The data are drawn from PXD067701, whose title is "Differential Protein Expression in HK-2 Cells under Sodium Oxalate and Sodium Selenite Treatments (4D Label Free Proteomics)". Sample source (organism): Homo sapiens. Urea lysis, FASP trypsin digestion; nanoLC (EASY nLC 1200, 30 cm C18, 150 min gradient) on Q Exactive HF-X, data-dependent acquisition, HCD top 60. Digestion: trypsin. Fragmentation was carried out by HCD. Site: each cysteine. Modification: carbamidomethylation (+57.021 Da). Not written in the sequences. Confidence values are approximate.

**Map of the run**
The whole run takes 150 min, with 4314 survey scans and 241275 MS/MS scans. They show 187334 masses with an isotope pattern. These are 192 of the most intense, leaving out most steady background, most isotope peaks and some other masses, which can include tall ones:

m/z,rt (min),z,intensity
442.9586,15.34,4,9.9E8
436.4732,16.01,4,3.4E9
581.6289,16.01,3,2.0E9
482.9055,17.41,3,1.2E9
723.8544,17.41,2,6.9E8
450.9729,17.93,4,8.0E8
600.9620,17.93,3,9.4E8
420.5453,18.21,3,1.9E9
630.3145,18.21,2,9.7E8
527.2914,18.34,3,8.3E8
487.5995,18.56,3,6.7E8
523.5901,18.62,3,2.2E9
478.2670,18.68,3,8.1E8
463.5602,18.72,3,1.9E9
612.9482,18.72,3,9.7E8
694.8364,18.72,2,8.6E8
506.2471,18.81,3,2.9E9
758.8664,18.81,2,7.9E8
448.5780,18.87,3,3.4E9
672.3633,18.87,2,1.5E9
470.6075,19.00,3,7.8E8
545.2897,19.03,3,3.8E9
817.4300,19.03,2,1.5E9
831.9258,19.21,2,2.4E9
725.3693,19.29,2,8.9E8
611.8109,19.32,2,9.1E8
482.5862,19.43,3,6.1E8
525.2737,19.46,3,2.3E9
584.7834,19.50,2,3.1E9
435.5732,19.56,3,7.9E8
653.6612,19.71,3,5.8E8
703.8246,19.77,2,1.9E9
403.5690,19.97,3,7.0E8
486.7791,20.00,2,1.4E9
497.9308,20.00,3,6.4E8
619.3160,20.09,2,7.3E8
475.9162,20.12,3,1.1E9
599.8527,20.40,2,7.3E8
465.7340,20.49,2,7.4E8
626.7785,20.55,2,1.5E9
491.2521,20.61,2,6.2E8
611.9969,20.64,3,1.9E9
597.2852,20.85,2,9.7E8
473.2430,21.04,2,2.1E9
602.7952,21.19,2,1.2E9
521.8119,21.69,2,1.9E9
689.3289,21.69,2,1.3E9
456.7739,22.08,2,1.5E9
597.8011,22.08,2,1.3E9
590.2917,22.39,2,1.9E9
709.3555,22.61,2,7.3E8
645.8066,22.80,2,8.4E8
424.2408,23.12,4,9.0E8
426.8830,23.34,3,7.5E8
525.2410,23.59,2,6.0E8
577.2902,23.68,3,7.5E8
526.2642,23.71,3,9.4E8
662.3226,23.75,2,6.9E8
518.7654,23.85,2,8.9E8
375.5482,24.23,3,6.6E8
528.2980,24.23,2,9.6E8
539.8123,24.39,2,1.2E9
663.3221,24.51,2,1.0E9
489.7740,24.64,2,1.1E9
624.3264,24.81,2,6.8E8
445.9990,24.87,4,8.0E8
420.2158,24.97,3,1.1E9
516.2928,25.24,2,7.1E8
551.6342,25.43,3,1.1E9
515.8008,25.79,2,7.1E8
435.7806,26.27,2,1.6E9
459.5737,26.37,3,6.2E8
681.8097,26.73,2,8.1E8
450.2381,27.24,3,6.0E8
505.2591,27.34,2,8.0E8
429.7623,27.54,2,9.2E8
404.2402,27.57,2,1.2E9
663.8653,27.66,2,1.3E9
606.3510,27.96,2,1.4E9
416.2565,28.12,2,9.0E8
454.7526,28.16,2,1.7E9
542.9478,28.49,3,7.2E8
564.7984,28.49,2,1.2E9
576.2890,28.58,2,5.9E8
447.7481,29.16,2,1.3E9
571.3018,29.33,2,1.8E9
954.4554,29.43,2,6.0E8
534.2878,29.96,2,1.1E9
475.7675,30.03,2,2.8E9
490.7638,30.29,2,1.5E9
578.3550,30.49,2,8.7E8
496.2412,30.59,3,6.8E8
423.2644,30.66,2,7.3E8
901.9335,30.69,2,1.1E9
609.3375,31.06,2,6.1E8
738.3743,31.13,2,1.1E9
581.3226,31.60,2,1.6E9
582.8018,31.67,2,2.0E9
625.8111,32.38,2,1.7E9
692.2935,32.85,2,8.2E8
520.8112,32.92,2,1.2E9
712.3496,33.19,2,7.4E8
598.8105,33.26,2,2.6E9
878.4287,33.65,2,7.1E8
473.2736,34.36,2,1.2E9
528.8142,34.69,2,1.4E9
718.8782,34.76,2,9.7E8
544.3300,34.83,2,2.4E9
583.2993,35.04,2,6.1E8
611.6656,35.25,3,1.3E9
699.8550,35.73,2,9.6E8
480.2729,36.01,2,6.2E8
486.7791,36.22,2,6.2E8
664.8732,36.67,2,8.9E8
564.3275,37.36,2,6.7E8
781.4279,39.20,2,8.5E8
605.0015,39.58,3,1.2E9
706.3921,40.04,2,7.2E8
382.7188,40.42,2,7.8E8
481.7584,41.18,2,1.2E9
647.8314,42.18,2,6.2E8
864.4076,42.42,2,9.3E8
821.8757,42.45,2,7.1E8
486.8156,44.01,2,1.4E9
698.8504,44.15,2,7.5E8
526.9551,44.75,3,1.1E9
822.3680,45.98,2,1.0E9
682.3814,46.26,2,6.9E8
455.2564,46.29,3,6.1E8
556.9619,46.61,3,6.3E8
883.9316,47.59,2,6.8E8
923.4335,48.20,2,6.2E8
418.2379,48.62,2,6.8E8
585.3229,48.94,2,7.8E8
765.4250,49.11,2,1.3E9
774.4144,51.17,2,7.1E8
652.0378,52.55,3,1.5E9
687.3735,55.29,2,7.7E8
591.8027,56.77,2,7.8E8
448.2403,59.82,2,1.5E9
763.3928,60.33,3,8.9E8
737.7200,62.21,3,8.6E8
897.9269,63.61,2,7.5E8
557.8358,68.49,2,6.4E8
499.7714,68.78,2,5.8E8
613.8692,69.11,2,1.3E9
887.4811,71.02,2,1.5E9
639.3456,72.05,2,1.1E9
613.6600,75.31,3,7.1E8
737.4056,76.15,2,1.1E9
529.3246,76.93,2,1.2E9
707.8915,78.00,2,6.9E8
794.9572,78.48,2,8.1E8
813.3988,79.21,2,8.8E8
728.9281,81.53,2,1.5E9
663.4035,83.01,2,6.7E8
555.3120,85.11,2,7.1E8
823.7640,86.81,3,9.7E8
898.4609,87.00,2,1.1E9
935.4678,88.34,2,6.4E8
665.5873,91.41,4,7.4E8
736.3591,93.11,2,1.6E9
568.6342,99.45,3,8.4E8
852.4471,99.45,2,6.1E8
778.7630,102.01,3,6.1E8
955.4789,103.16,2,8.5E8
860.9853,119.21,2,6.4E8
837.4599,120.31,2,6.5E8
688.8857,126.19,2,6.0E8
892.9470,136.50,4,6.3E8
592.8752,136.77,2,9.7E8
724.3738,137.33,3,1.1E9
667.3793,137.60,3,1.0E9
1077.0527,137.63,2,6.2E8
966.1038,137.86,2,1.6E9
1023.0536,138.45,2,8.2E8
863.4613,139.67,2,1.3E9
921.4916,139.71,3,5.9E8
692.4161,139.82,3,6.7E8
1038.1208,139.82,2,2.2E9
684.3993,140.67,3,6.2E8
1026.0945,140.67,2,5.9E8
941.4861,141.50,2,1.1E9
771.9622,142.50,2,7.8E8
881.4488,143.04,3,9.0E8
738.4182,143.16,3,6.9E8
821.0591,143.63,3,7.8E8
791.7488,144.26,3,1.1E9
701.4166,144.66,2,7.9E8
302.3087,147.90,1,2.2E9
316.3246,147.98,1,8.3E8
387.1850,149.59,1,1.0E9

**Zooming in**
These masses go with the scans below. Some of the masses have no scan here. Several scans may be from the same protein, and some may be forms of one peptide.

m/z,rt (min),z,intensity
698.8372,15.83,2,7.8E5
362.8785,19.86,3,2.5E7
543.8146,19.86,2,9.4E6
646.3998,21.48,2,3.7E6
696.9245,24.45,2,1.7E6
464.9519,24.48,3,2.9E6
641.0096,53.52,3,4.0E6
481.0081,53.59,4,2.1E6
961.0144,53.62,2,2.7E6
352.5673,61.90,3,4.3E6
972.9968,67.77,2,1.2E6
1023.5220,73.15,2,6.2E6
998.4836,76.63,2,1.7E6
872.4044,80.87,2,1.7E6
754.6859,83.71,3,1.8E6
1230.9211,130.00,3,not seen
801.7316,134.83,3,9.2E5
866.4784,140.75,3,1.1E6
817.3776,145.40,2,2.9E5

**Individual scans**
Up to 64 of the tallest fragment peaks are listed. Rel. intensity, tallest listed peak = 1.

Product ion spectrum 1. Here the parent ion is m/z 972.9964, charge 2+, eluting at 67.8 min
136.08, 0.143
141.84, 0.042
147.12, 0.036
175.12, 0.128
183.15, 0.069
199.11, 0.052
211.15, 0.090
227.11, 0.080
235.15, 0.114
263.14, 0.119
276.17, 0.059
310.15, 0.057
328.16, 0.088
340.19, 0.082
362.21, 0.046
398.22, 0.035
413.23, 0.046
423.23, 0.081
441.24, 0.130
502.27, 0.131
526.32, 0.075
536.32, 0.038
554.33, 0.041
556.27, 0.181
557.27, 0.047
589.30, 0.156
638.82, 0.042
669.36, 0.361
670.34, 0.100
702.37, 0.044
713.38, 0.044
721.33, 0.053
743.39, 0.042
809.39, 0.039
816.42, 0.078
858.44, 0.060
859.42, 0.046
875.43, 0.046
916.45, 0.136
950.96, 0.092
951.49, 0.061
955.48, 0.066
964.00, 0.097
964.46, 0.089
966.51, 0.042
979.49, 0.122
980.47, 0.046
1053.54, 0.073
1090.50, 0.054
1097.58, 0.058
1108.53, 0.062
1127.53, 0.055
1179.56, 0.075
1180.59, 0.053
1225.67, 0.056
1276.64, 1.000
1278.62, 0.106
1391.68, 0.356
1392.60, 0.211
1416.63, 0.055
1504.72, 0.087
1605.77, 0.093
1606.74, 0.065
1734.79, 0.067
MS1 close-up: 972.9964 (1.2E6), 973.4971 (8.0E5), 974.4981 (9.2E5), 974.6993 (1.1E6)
Best match: LPETLDPAEYNISPETR (0.99)
From: NADH dehydrogenase [ubiquinone] 1 beta subcomplex subunit 4 (NDUFB4, O95168)
Peaks accounted for:
mz,ion
276.17,y2
502.27,y4
589.30,y5
702.37,y6
816.42,y7
979.49,y8
1108.53,y9
1179.56,y10
1276.64,y11
638.82,y11²⁺
1504.72,y13
1605.77,y14
1734.79,y15
916.45,y16²⁺
211.15,b2
340.19,b3
441.24,b4
669.36,b6
1090.50,y9-H2O
423.23,b4-H2O
536.32,b5-H2O
183.15,a2
964.46,precursor-NH3²⁺
136.08,imm(Y)

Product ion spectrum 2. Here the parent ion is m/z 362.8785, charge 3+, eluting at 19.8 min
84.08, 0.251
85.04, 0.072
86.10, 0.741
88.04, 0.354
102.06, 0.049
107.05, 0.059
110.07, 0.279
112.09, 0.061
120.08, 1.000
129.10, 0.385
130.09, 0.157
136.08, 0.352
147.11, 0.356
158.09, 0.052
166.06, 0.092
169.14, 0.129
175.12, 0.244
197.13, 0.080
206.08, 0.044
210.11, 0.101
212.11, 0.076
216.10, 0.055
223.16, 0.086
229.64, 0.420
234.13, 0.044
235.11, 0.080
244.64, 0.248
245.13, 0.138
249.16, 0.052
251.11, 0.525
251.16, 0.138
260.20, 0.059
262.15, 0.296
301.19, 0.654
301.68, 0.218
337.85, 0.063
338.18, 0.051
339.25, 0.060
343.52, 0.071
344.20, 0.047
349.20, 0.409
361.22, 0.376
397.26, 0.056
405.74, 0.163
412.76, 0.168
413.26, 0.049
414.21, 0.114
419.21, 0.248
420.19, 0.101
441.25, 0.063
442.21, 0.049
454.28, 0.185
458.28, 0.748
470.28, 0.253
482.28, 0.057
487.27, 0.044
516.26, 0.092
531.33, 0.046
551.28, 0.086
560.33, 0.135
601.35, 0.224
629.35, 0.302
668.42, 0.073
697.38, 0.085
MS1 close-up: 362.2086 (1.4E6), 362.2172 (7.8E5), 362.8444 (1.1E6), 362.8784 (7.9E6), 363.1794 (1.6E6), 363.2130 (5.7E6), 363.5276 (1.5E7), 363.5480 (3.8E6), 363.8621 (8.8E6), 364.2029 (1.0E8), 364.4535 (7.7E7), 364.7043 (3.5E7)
Best match: FDRPLPVSR (0.99)
From: Proteasome subunit alpha type-1 (PSMA1, P25786)
Peaks accounted for:
mz,ion
175.12,y1
262.15,y2
361.22,y3
458.28,y4
229.64,y4²⁺
668.42,y6
412.76,y7²⁺
470.28,y8²⁺
419.21,b3
210.11,b3²⁺
516.26,b4
629.35,b5
158.09,y1-NH3
245.13,y2-NH3
344.20,y3-NH3
441.25,y4-NH3
235.11,a2
601.35,a5
169.14,int(PV-CO)
197.13,int(PV)
482.28,int(DRPL)
86.10,imm(L/I)
88.04,imm(D)
112.09,imm(R-NH3)
120.08,imm(F)

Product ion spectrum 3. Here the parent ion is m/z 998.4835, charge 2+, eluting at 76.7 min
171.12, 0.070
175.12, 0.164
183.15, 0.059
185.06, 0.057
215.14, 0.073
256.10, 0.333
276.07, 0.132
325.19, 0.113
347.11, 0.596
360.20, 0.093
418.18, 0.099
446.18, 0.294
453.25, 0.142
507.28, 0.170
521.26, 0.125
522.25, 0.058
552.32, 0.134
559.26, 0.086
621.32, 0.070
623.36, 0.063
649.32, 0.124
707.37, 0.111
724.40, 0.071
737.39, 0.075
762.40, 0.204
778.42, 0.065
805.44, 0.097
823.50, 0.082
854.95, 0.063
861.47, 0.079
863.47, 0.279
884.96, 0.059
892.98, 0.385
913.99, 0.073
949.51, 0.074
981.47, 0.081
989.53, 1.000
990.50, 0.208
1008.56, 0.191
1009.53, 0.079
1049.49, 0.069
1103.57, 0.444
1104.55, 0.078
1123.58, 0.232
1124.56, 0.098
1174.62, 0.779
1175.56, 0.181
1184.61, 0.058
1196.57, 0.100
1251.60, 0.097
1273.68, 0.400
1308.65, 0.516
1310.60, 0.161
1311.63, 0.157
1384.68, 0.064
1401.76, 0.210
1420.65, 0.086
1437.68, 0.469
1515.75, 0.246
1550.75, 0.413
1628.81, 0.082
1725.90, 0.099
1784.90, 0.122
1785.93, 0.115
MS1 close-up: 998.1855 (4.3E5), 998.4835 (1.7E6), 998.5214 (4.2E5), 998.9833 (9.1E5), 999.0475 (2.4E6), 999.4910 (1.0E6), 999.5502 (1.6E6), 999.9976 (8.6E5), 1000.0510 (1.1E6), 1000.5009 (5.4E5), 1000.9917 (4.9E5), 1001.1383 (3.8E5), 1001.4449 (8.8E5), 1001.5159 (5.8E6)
Best match: DCAVIEGQDFVLQCSVR (0.99)
From: Myosin light chain kinase, smooth muscle (MYLK, Q15746)
Peaks accounted for:
mz,ion
175.12,y1
521.26,y4
649.32,y5
762.40,y6
861.47,y7
1008.56,y8
1123.58,y9
1251.60,y10
1308.65,y11
1437.68,y12
1550.75,y13
276.07,b2
347.11,b3
446.18,b4
559.26,b5
990.50,y8-H2O
1420.65,y12-NH3
418.18,a4

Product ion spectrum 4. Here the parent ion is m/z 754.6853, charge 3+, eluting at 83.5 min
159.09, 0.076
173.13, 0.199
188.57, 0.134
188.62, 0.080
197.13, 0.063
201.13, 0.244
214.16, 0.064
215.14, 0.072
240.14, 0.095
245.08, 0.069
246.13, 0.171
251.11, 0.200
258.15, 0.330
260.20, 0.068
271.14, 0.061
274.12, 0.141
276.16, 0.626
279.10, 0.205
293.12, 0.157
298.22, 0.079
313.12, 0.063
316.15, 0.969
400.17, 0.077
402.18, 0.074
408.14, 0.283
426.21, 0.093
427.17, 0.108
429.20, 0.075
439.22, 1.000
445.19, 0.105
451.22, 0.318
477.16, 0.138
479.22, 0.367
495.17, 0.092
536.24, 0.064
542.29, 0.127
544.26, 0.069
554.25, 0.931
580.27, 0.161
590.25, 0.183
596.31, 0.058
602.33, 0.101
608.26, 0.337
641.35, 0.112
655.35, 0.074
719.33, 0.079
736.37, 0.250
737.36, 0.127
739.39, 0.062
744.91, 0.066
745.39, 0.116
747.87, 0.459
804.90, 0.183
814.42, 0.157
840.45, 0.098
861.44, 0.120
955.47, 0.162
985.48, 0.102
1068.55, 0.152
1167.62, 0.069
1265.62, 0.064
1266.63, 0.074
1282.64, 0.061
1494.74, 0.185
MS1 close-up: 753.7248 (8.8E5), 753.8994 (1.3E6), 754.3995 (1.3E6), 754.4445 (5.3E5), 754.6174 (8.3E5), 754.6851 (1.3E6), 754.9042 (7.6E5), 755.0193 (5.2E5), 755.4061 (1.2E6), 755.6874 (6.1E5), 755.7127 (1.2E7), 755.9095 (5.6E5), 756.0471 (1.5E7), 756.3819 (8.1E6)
Best match: CIQMWFDPAQGNPNEEVAR (0.60)
From: Folate receptor alpha (FOLR1, P15328), if the peptide is right
Peaks accounted for:
mz,ion
814.42,y7
985.48,y9
274.12,b2
402.18,b3
246.13,a2
159.09,imm(W)

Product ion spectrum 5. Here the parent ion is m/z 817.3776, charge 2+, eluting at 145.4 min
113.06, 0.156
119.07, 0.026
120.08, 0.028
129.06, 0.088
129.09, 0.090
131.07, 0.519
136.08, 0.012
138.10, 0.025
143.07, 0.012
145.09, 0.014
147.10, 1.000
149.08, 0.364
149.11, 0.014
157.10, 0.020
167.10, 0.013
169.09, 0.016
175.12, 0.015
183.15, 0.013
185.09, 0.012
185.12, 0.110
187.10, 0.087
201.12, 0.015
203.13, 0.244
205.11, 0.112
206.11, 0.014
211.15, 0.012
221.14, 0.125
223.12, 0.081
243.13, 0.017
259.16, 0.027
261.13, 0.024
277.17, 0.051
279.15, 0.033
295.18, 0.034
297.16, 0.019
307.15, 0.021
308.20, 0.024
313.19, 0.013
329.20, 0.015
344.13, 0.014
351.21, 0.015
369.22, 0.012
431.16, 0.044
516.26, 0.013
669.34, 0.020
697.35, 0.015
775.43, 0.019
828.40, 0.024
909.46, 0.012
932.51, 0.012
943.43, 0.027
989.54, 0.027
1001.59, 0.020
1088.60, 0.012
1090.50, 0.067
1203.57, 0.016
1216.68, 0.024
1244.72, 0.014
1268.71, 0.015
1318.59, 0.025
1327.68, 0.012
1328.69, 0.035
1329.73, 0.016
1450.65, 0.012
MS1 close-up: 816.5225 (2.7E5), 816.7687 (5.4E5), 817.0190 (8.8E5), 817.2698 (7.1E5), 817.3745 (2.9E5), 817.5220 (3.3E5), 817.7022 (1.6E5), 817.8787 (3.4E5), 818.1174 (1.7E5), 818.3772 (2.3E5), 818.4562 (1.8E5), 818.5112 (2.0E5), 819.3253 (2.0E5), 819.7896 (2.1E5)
Best match: SPMDIFDMFFGGGGR (0.75)
From: DnaJ homolog subfamily A member 1 (DNAJA1, P31689) (or a close relative), if the peptide is right
Peaks accounted for:
mz,ion
175.12,y1
697.35,y7
828.40,y8
943.43,y9
1090.50,y10
1203.57,y11
1318.59,y12
185.09,b2
431.16,b4
157.10,a2
120.08,imm(F)

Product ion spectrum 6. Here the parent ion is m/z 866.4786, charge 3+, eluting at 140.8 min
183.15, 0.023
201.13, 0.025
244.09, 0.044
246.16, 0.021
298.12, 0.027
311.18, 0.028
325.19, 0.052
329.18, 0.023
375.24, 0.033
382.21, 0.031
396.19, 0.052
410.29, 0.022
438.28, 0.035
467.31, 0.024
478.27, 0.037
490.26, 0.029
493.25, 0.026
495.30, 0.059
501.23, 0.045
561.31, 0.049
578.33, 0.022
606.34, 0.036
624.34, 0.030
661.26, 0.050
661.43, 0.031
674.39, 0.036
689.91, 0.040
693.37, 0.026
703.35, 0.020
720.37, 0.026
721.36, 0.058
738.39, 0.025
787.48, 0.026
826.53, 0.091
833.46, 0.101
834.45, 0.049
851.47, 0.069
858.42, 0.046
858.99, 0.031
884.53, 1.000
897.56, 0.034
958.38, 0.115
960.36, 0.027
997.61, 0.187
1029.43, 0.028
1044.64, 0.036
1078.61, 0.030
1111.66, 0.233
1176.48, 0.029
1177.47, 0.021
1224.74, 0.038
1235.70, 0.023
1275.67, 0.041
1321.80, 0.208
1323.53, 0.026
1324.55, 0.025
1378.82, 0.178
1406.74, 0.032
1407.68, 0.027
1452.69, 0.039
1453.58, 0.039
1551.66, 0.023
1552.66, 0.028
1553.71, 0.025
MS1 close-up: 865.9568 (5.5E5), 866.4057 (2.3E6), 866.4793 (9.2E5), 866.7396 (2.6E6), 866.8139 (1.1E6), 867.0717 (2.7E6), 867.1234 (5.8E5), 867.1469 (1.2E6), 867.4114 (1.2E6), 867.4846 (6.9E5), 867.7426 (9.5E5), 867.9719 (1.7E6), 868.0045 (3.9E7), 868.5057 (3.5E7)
Best match: TLLVIAHPDDEAMFFAPTVLGLAR (0.60)
From: N-acetylglucosaminyl-phosphatidylinositol de-N-acetylase (PIGL, Q9Y2B2), if the peptide is right
Peaks accounted for:
mz,ion
246.16,y2
826.53,y8
897.56,y9
1044.64,y10
1275.67,b12
1406.74,b13

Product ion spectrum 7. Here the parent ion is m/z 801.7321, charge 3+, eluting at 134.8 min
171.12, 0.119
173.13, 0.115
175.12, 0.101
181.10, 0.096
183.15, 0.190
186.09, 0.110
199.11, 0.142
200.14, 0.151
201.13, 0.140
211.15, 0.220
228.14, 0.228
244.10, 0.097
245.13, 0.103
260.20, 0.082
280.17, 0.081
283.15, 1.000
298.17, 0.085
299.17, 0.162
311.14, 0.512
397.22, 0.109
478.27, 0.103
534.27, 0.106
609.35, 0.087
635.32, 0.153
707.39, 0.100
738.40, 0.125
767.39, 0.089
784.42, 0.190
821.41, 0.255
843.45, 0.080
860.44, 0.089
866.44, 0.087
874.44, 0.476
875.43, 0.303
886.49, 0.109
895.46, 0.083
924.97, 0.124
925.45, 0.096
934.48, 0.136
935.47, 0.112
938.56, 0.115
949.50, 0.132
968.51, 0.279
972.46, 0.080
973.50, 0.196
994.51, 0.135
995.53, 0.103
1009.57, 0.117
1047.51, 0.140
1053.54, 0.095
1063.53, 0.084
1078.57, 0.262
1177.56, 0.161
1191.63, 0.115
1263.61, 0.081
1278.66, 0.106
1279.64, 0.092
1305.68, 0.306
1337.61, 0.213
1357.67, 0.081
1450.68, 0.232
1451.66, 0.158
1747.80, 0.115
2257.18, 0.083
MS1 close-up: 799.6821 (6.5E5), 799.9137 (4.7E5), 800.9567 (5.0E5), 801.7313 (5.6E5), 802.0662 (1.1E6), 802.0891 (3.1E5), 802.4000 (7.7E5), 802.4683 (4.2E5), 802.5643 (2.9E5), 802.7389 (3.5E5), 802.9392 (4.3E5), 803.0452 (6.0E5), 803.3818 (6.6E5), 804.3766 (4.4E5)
Best match: FYFPTPTVLCNEIWTHSYK (0.99)
From: Folate receptor alpha (FOLR1, P15328)
Peaks accounted for:
mz,ion
397.22,y3
199.11,y3²⁺
534.27,y4
635.32,y5
821.41,y6
934.48,y7
1063.53,y8
1177.56,y9
1337.61,y10
1450.68,y11
874.44,y14²⁺
924.97,y15²⁺
973.50,y16²⁺
311.14,b2
1047.51,b17²⁺
935.47,b8-H2O
1451.66,b12-H2O
283.15,a2

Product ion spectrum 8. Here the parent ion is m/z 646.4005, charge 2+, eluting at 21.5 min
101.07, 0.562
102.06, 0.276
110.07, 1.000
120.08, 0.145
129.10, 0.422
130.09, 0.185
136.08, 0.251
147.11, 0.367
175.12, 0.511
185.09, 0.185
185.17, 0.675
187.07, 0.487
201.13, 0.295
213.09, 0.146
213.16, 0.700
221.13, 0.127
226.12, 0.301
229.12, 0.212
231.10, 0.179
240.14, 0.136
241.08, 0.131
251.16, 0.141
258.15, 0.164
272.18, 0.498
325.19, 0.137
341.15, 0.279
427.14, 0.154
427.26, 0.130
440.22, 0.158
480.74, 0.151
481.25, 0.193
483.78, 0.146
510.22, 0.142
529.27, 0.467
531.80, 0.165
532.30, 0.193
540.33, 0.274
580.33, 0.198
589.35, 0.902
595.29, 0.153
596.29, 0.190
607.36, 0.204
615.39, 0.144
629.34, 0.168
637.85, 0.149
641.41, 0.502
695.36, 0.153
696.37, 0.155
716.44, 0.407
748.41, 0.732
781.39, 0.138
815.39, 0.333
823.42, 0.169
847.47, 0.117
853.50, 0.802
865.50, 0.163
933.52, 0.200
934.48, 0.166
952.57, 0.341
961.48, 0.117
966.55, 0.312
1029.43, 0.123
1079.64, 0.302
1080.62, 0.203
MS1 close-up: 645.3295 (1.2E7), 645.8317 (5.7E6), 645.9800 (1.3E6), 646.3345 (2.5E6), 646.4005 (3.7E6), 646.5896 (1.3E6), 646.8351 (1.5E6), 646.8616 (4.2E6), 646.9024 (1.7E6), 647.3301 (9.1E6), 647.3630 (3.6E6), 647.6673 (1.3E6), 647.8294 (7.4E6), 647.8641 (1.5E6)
Best match: IVITSHPGQIVK (0.99)
From: DnaJ homolog subfamily A member 1 (DNAJA1, P31689)
Peaks accounted for:
mz,ion
147.11,y1
641.41,y6
865.50,y8
966.55,y9
483.78,y9²⁺
1079.64,y10
540.33,y10²⁺
213.16,b2
933.52,b9
129.10,y1-H2O
130.09,y1-NH3
185.17,a2
101.07,imm(Q)
110.07,imm(H)

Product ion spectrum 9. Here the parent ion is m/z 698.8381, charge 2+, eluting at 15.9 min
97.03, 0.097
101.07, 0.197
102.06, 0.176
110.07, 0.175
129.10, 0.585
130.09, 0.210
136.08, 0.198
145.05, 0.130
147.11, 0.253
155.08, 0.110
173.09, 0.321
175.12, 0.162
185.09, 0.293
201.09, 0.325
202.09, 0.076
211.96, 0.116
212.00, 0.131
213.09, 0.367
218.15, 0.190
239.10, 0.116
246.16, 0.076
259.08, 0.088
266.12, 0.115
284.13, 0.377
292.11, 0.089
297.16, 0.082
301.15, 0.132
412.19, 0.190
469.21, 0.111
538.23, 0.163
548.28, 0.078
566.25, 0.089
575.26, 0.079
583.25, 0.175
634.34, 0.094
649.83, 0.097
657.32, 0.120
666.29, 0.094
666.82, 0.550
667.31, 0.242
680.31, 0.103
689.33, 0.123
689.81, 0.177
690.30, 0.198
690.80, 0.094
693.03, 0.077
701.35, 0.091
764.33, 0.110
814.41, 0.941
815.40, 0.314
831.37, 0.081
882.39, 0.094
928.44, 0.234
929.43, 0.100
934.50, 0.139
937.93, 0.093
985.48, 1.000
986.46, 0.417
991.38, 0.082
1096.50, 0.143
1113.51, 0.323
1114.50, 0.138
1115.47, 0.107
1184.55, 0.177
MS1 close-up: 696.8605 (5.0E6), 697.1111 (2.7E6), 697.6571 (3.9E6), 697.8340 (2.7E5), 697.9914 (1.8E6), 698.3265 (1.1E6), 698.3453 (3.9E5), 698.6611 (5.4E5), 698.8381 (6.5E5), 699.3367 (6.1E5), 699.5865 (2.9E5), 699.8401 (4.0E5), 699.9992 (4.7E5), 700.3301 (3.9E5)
Best match: DPAQGNPNEEVAR (0.99)
From: Folate receptor alpha (FOLR1, P15328)
Peaks accounted for:
mz,ion
175.12,y1
246.16,y2
814.41,y7
928.44,y8
985.48,y9
1113.51,y10
1184.55,y11
213.09,b2
284.13,b3
412.19,b4
469.21,b5
583.25,b6
680.31,b7
1096.50,y10-NH3
548.28,y10-H2O²⁺
266.12,b3-H2O
185.09,a2
689.81,precursor-H2O²⁺
690.30,precursor-NH3²⁺
101.07,imm(Q)
102.06,imm(E)

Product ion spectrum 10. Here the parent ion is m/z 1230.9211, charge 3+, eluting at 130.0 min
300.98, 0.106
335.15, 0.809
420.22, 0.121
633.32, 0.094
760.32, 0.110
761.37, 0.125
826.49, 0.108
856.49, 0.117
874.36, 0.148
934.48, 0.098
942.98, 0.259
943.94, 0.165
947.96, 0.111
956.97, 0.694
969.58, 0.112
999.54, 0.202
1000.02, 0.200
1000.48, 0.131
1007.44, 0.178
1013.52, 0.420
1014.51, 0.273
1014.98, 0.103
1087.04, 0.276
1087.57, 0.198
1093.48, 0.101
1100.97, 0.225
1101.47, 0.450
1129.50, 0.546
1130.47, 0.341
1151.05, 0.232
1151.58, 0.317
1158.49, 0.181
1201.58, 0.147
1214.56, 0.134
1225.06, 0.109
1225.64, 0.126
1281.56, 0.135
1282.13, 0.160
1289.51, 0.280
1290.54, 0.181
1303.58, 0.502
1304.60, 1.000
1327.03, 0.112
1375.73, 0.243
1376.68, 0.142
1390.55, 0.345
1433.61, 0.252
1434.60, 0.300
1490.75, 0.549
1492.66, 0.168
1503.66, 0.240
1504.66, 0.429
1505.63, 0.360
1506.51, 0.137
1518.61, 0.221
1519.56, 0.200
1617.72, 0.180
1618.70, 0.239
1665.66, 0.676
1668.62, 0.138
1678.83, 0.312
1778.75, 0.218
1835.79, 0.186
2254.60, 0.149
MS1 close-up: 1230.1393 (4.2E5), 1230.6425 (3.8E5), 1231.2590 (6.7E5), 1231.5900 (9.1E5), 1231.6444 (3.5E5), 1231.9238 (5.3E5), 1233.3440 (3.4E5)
Best match: RPYGVGLLIAGYDDMGPHIFQTCPSANYFDCR (0.90)
From: Proteasome subunit alpha type-1 (PSMA1, P25786)
Peaks accounted for:
mz,ion
335.15,y2
760.32,y5
874.36,y6
1289.51,y10
1390.55,y11
1518.61,y12
1665.66,y13
1778.75,y14
1100.97,y18²⁺
1158.49,y19²⁺
856.49,b8
969.58,b9
1375.73,b13
1490.75,b14
1678.83,b16
956.97,b18²⁺
1013.52,b19²⁺
1087.04,b20²⁺
1201.58,b22²⁺
947.96,b18-H2O²⁺
1101.47,y18²⁺ 13C

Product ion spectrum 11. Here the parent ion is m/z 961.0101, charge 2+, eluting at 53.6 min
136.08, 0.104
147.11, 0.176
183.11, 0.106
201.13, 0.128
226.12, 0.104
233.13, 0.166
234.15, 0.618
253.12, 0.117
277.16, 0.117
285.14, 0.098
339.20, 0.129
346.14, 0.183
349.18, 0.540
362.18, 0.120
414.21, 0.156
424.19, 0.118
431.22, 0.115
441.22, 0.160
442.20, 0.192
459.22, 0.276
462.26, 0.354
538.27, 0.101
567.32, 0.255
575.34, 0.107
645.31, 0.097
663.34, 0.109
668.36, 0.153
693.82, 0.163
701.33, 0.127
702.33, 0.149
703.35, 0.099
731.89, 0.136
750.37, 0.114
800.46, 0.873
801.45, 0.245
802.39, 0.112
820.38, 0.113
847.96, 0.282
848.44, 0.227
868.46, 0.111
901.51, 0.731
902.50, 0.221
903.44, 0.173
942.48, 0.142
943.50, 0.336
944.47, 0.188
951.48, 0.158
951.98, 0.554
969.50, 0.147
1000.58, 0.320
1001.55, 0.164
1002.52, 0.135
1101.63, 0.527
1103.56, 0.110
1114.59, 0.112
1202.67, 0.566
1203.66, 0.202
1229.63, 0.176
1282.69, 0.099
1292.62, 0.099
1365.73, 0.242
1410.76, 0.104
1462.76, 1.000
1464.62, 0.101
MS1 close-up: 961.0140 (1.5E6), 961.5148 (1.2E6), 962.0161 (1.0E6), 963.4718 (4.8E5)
Best match: EPHFQSLLEAHDIVASK (0.90)
From: Protein PALS2 (PALS2, Q9NZW5)
Peaks accounted for:
mz,ion
147.11,y1
234.15,y2
969.50,y9
1282.69,y12
1410.76,y13
847.96,y15²⁺
645.31,b11²⁺
951.48,y9-H2O
346.14,b3-H2O
693.82,b12-H2O²⁺
750.37,b13-H2O²⁺
951.98,precursor-H2O²⁺

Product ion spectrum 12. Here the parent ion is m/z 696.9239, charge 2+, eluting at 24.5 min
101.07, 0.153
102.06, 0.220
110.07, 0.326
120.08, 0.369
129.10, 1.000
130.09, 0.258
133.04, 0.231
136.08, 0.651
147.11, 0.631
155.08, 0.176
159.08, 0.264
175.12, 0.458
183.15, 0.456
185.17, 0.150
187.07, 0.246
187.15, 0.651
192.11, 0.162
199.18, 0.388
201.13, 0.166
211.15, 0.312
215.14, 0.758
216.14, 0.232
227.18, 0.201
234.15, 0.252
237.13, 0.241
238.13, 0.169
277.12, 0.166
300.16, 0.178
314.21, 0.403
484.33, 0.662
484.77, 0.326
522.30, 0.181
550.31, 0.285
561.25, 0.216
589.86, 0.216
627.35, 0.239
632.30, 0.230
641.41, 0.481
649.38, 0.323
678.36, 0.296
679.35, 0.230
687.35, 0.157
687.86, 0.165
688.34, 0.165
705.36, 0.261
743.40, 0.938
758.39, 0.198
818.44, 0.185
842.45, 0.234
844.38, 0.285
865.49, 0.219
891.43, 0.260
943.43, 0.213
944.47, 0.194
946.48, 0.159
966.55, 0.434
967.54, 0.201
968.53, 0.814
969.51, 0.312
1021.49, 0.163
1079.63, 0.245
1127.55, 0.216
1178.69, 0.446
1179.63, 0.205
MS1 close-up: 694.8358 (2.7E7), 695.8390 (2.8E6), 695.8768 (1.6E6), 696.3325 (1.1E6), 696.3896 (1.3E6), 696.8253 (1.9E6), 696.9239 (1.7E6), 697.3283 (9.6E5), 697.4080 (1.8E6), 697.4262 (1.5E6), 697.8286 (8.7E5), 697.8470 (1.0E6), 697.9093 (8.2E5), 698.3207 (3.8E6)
Compared with scan 8, the neutral mass is about 101.05 Da heavier. Shared peaks include that scan's y1, y6, y9 and y10. Shifted by that mass: scan 8's b2 to 314.21 (b3 here).
Best match: TIVITSHPGQIVK (0.99)
From: DnaJ homolog subfamily A member 1 (DNAJA1, P31689)
Peaks accounted for:
mz,ion
147.11,y1
641.41,y6
966.55,y9
1079.63,y10
589.86,y11²⁺
215.14,b2
314.21,b3
129.10,y1-H2O
130.09,y1-NH3
187.15,a2
101.07,imm(Q)
110.07,imm(H)

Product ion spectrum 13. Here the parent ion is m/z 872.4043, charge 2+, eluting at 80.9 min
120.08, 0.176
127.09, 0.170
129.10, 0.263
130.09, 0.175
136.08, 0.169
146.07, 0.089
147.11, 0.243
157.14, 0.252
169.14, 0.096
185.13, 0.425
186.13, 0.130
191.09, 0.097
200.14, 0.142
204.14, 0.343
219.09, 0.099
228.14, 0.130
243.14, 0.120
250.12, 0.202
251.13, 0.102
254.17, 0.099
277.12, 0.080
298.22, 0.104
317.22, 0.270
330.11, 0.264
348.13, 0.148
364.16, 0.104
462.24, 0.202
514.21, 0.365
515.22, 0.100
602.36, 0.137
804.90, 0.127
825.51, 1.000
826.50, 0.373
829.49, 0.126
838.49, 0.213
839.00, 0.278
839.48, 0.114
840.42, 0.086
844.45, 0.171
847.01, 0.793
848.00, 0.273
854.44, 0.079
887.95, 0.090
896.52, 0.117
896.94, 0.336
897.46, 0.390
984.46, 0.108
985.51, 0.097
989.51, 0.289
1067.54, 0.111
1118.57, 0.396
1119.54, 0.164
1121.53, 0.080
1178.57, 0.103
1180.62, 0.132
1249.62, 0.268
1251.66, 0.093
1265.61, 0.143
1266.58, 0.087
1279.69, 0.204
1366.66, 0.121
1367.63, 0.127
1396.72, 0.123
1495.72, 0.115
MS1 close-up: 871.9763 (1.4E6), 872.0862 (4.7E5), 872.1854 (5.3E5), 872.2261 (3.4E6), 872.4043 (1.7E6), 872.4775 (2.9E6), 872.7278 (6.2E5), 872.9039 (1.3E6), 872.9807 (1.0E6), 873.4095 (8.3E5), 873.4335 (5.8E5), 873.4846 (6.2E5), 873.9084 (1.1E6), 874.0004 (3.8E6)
Best match: MSEFMECNLNELVK (0.99)
From: Proteasome subunit alpha type-1 (PSMA1, P25786)
Peaks accounted for:
mz,ion
147.11,y1
602.36,y5
829.49,y7
989.51,y8
1118.57,y9
1249.62,y10
219.09,b2
348.13,b3
129.10,y1-H2O
130.09,y1-NH3
330.11,b3-H2O
191.09,a2
120.08,imm(F)

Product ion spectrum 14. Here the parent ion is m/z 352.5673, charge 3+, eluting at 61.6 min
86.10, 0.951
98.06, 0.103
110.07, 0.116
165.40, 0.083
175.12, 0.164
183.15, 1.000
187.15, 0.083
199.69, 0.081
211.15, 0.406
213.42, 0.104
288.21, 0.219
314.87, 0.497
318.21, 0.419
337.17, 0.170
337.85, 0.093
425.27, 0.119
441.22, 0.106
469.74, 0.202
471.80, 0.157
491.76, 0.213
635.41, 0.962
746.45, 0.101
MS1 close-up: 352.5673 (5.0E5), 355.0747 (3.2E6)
Best match: LPPLPLHIR (0.99)
From: Phosphatase and actin regulator 4 (PHACTR4, Q8IZ21)
Peaks accounted for:
mz,ion
175.12,y1
288.21,y2
425.27,y3
635.41,y5
318.21,y5²⁺
471.80,y8²⁺
314.87,y8³⁺
211.15,b2
183.15,a2
86.10,imm(L/I)
110.07,imm(H)

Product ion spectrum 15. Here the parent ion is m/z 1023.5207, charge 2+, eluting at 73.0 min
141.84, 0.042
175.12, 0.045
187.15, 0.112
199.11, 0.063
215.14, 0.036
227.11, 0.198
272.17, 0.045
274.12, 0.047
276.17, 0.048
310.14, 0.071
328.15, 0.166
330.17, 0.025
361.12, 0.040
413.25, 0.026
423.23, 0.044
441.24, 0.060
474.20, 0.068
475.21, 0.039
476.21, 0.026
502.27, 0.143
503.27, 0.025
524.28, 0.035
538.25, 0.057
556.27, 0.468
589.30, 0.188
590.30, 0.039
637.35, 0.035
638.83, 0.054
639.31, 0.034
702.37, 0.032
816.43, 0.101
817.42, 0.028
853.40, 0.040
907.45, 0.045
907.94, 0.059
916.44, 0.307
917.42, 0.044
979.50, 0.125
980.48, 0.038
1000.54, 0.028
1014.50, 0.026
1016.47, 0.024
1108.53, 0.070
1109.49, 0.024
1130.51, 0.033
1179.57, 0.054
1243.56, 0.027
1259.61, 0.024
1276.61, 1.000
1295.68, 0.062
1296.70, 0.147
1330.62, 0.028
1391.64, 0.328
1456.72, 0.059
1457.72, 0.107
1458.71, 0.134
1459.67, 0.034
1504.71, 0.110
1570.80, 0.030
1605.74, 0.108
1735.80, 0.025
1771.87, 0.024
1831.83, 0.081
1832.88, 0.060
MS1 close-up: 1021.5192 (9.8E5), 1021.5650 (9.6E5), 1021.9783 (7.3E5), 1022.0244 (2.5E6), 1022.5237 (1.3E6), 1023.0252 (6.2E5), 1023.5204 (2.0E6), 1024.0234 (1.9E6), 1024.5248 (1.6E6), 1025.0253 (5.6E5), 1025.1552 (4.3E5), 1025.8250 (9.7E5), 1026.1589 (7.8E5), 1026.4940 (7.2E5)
Compared with scan 1, the neutral mass is about 101.05 Da heavier. The peaks in common include that scan's y5, y6, y8, y9, y10, y11²⁺, y13 and y16²⁺. Shifted by that mass: scan 1's b3 to 441.24 (b4 here).
Best match: TLPETLDPAEYNISPETR (0.99)
From: NADH dehydrogenase [ubiquinone] 1 beta subcomplex subunit 4 (NDUFB4, O95168)
Peaks accounted for:
mz,ion
175.12,y1
276.17,y2
502.27,y4
589.30,y5
702.37,y6
816.43,y7
979.50,y8
1108.53,y9
1179.57,y10
590.30,y10²⁺
1276.61,y11
638.83,y11²⁺
1391.64,y12
1504.71,y13
916.44,y16²⁺
215.14,b2
441.24,b4
1457.72,b13
1259.61,y11-NH3
907.45,y16-H2O²⁺
907.94,y16-NH3²⁺
423.23,b4-H2O
524.28,b5-H2O
637.35,b6-H2O
187.15,a2
1014.50,precursor-H2O²⁺
199.11,int(PE-CO)
227.11,int(PE)
310.14,int(PET-H2O)
328.15,int(PET)
330.17,int(TLD)
556.27,int(PETLD)
1458.71,b13 13C

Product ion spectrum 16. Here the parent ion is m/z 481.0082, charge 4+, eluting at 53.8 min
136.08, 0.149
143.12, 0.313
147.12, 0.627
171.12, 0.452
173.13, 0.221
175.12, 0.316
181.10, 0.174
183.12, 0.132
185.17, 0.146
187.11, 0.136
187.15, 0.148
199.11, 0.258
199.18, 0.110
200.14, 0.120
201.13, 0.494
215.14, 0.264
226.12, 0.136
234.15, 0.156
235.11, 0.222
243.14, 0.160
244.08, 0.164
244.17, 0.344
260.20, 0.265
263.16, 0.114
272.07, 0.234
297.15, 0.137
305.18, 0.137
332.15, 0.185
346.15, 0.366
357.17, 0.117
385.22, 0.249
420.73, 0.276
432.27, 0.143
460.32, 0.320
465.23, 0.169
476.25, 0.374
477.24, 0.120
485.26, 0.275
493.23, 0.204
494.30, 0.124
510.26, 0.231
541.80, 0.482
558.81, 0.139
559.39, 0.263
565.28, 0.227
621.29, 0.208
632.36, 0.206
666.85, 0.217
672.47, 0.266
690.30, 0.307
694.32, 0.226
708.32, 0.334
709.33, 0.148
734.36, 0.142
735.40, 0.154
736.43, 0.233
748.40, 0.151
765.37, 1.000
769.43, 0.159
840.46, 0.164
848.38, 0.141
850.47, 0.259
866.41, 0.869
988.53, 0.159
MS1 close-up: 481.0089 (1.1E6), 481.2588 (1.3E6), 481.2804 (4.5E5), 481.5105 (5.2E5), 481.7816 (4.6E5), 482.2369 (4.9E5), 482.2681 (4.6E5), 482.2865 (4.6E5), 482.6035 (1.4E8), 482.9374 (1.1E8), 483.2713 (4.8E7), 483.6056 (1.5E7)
Best match: EPHFQSLLEAHDIVASK (0.99)
From: Protein PALS2 (PALS2, Q9NZW5)
Peaks accounted for:
mz,ion
147.12,y1
234.15,y2
305.18,y3
632.36,y6
769.43,y7
840.46,y8
420.73,y8²⁺
485.26,y9²⁺
541.80,y10²⁺
476.25,y9-H2O²⁺
346.15,b3-H2O
493.23,b4-H2O
621.29,b5-H2O
708.32,b6-H2O
694.32,b12-NH3²⁺
199.11,a2

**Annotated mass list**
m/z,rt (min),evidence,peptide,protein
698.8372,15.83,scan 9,DPAQGNPNEEVAR,FOLR1
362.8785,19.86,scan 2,FDRPLPVSR,PSMA1
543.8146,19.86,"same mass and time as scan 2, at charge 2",FDRPLPVSR,PSMA1
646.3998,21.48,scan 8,IVITSHPGQIVK,DNAJA1
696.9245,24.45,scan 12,TIVITSHPGQIVK,DNAJA1
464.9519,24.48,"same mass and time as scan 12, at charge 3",TIVITSHPGQIVK,DNAJA1
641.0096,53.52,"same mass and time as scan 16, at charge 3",EPHFQSLLEAHDIVASK,PALS2
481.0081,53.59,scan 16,EPHFQSLLEAHDIVASK,PALS2
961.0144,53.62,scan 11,EPHFQSLLEAHDIVASK,PALS2
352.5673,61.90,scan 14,LPPLPLHIR,PHACTR4
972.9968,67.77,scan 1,LPETLDPAEYNISPETR,NDUFB4
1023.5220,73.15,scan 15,TLPETLDPAEYNISPETR,NDUFB4
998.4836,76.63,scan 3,DCAVIEGQDFVLQCSVR,MYLK
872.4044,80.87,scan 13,MSEFMECNLNELVK,PSMA1
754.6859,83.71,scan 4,CIQMWFDPAQGNPNEEVAR (uncertain),"FOLR1, if the peptide is right"
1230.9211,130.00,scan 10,RPYGVGLLIAGYDDMGPHIFQTCPSANYFDCR,PSMA1
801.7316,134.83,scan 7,FYFPTPTVLCNEIWTHSYK,FOLR1
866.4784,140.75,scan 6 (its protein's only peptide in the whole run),TLLVIAHPDDEAMFFAPTVLGLAR (uncertain),"PIGL, if the peptide is right (rests on one peptide)"
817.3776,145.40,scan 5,SPMDIFDMFFGGGGR (uncertain),"DNAJA1 (or a close relative), if the peptide is right"

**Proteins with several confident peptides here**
- Scans 1 and 15: 2 peptides of NADH dehydrogenase [ubiquinone] 1 beta subcomplex subunit 4 (NDUFB4, O95168). These scans cover residues 13-30 of its 129 residues.
- Scans 2, 10 and 13: 3 peptides of Proteasome subunit alpha type-1 (PSMA1, P25786). These scans cover residues 99-107, 126-157 and 176-189 of its 263 residues.
- Scans 7 and 9: 2 peptides of Folate receptor alpha (FOLR1, P15328). These scans cover residues 180-198 and 215-227 of its 257 residues. Scan 4 may belong here too.
- Scans 8 and 12: 2 peptides of DnaJ homolog subfamily A member 1 (DNAJA1, P31689). These scans cover residues 284-296 of its 397 residues. Scan 5 may belong here too.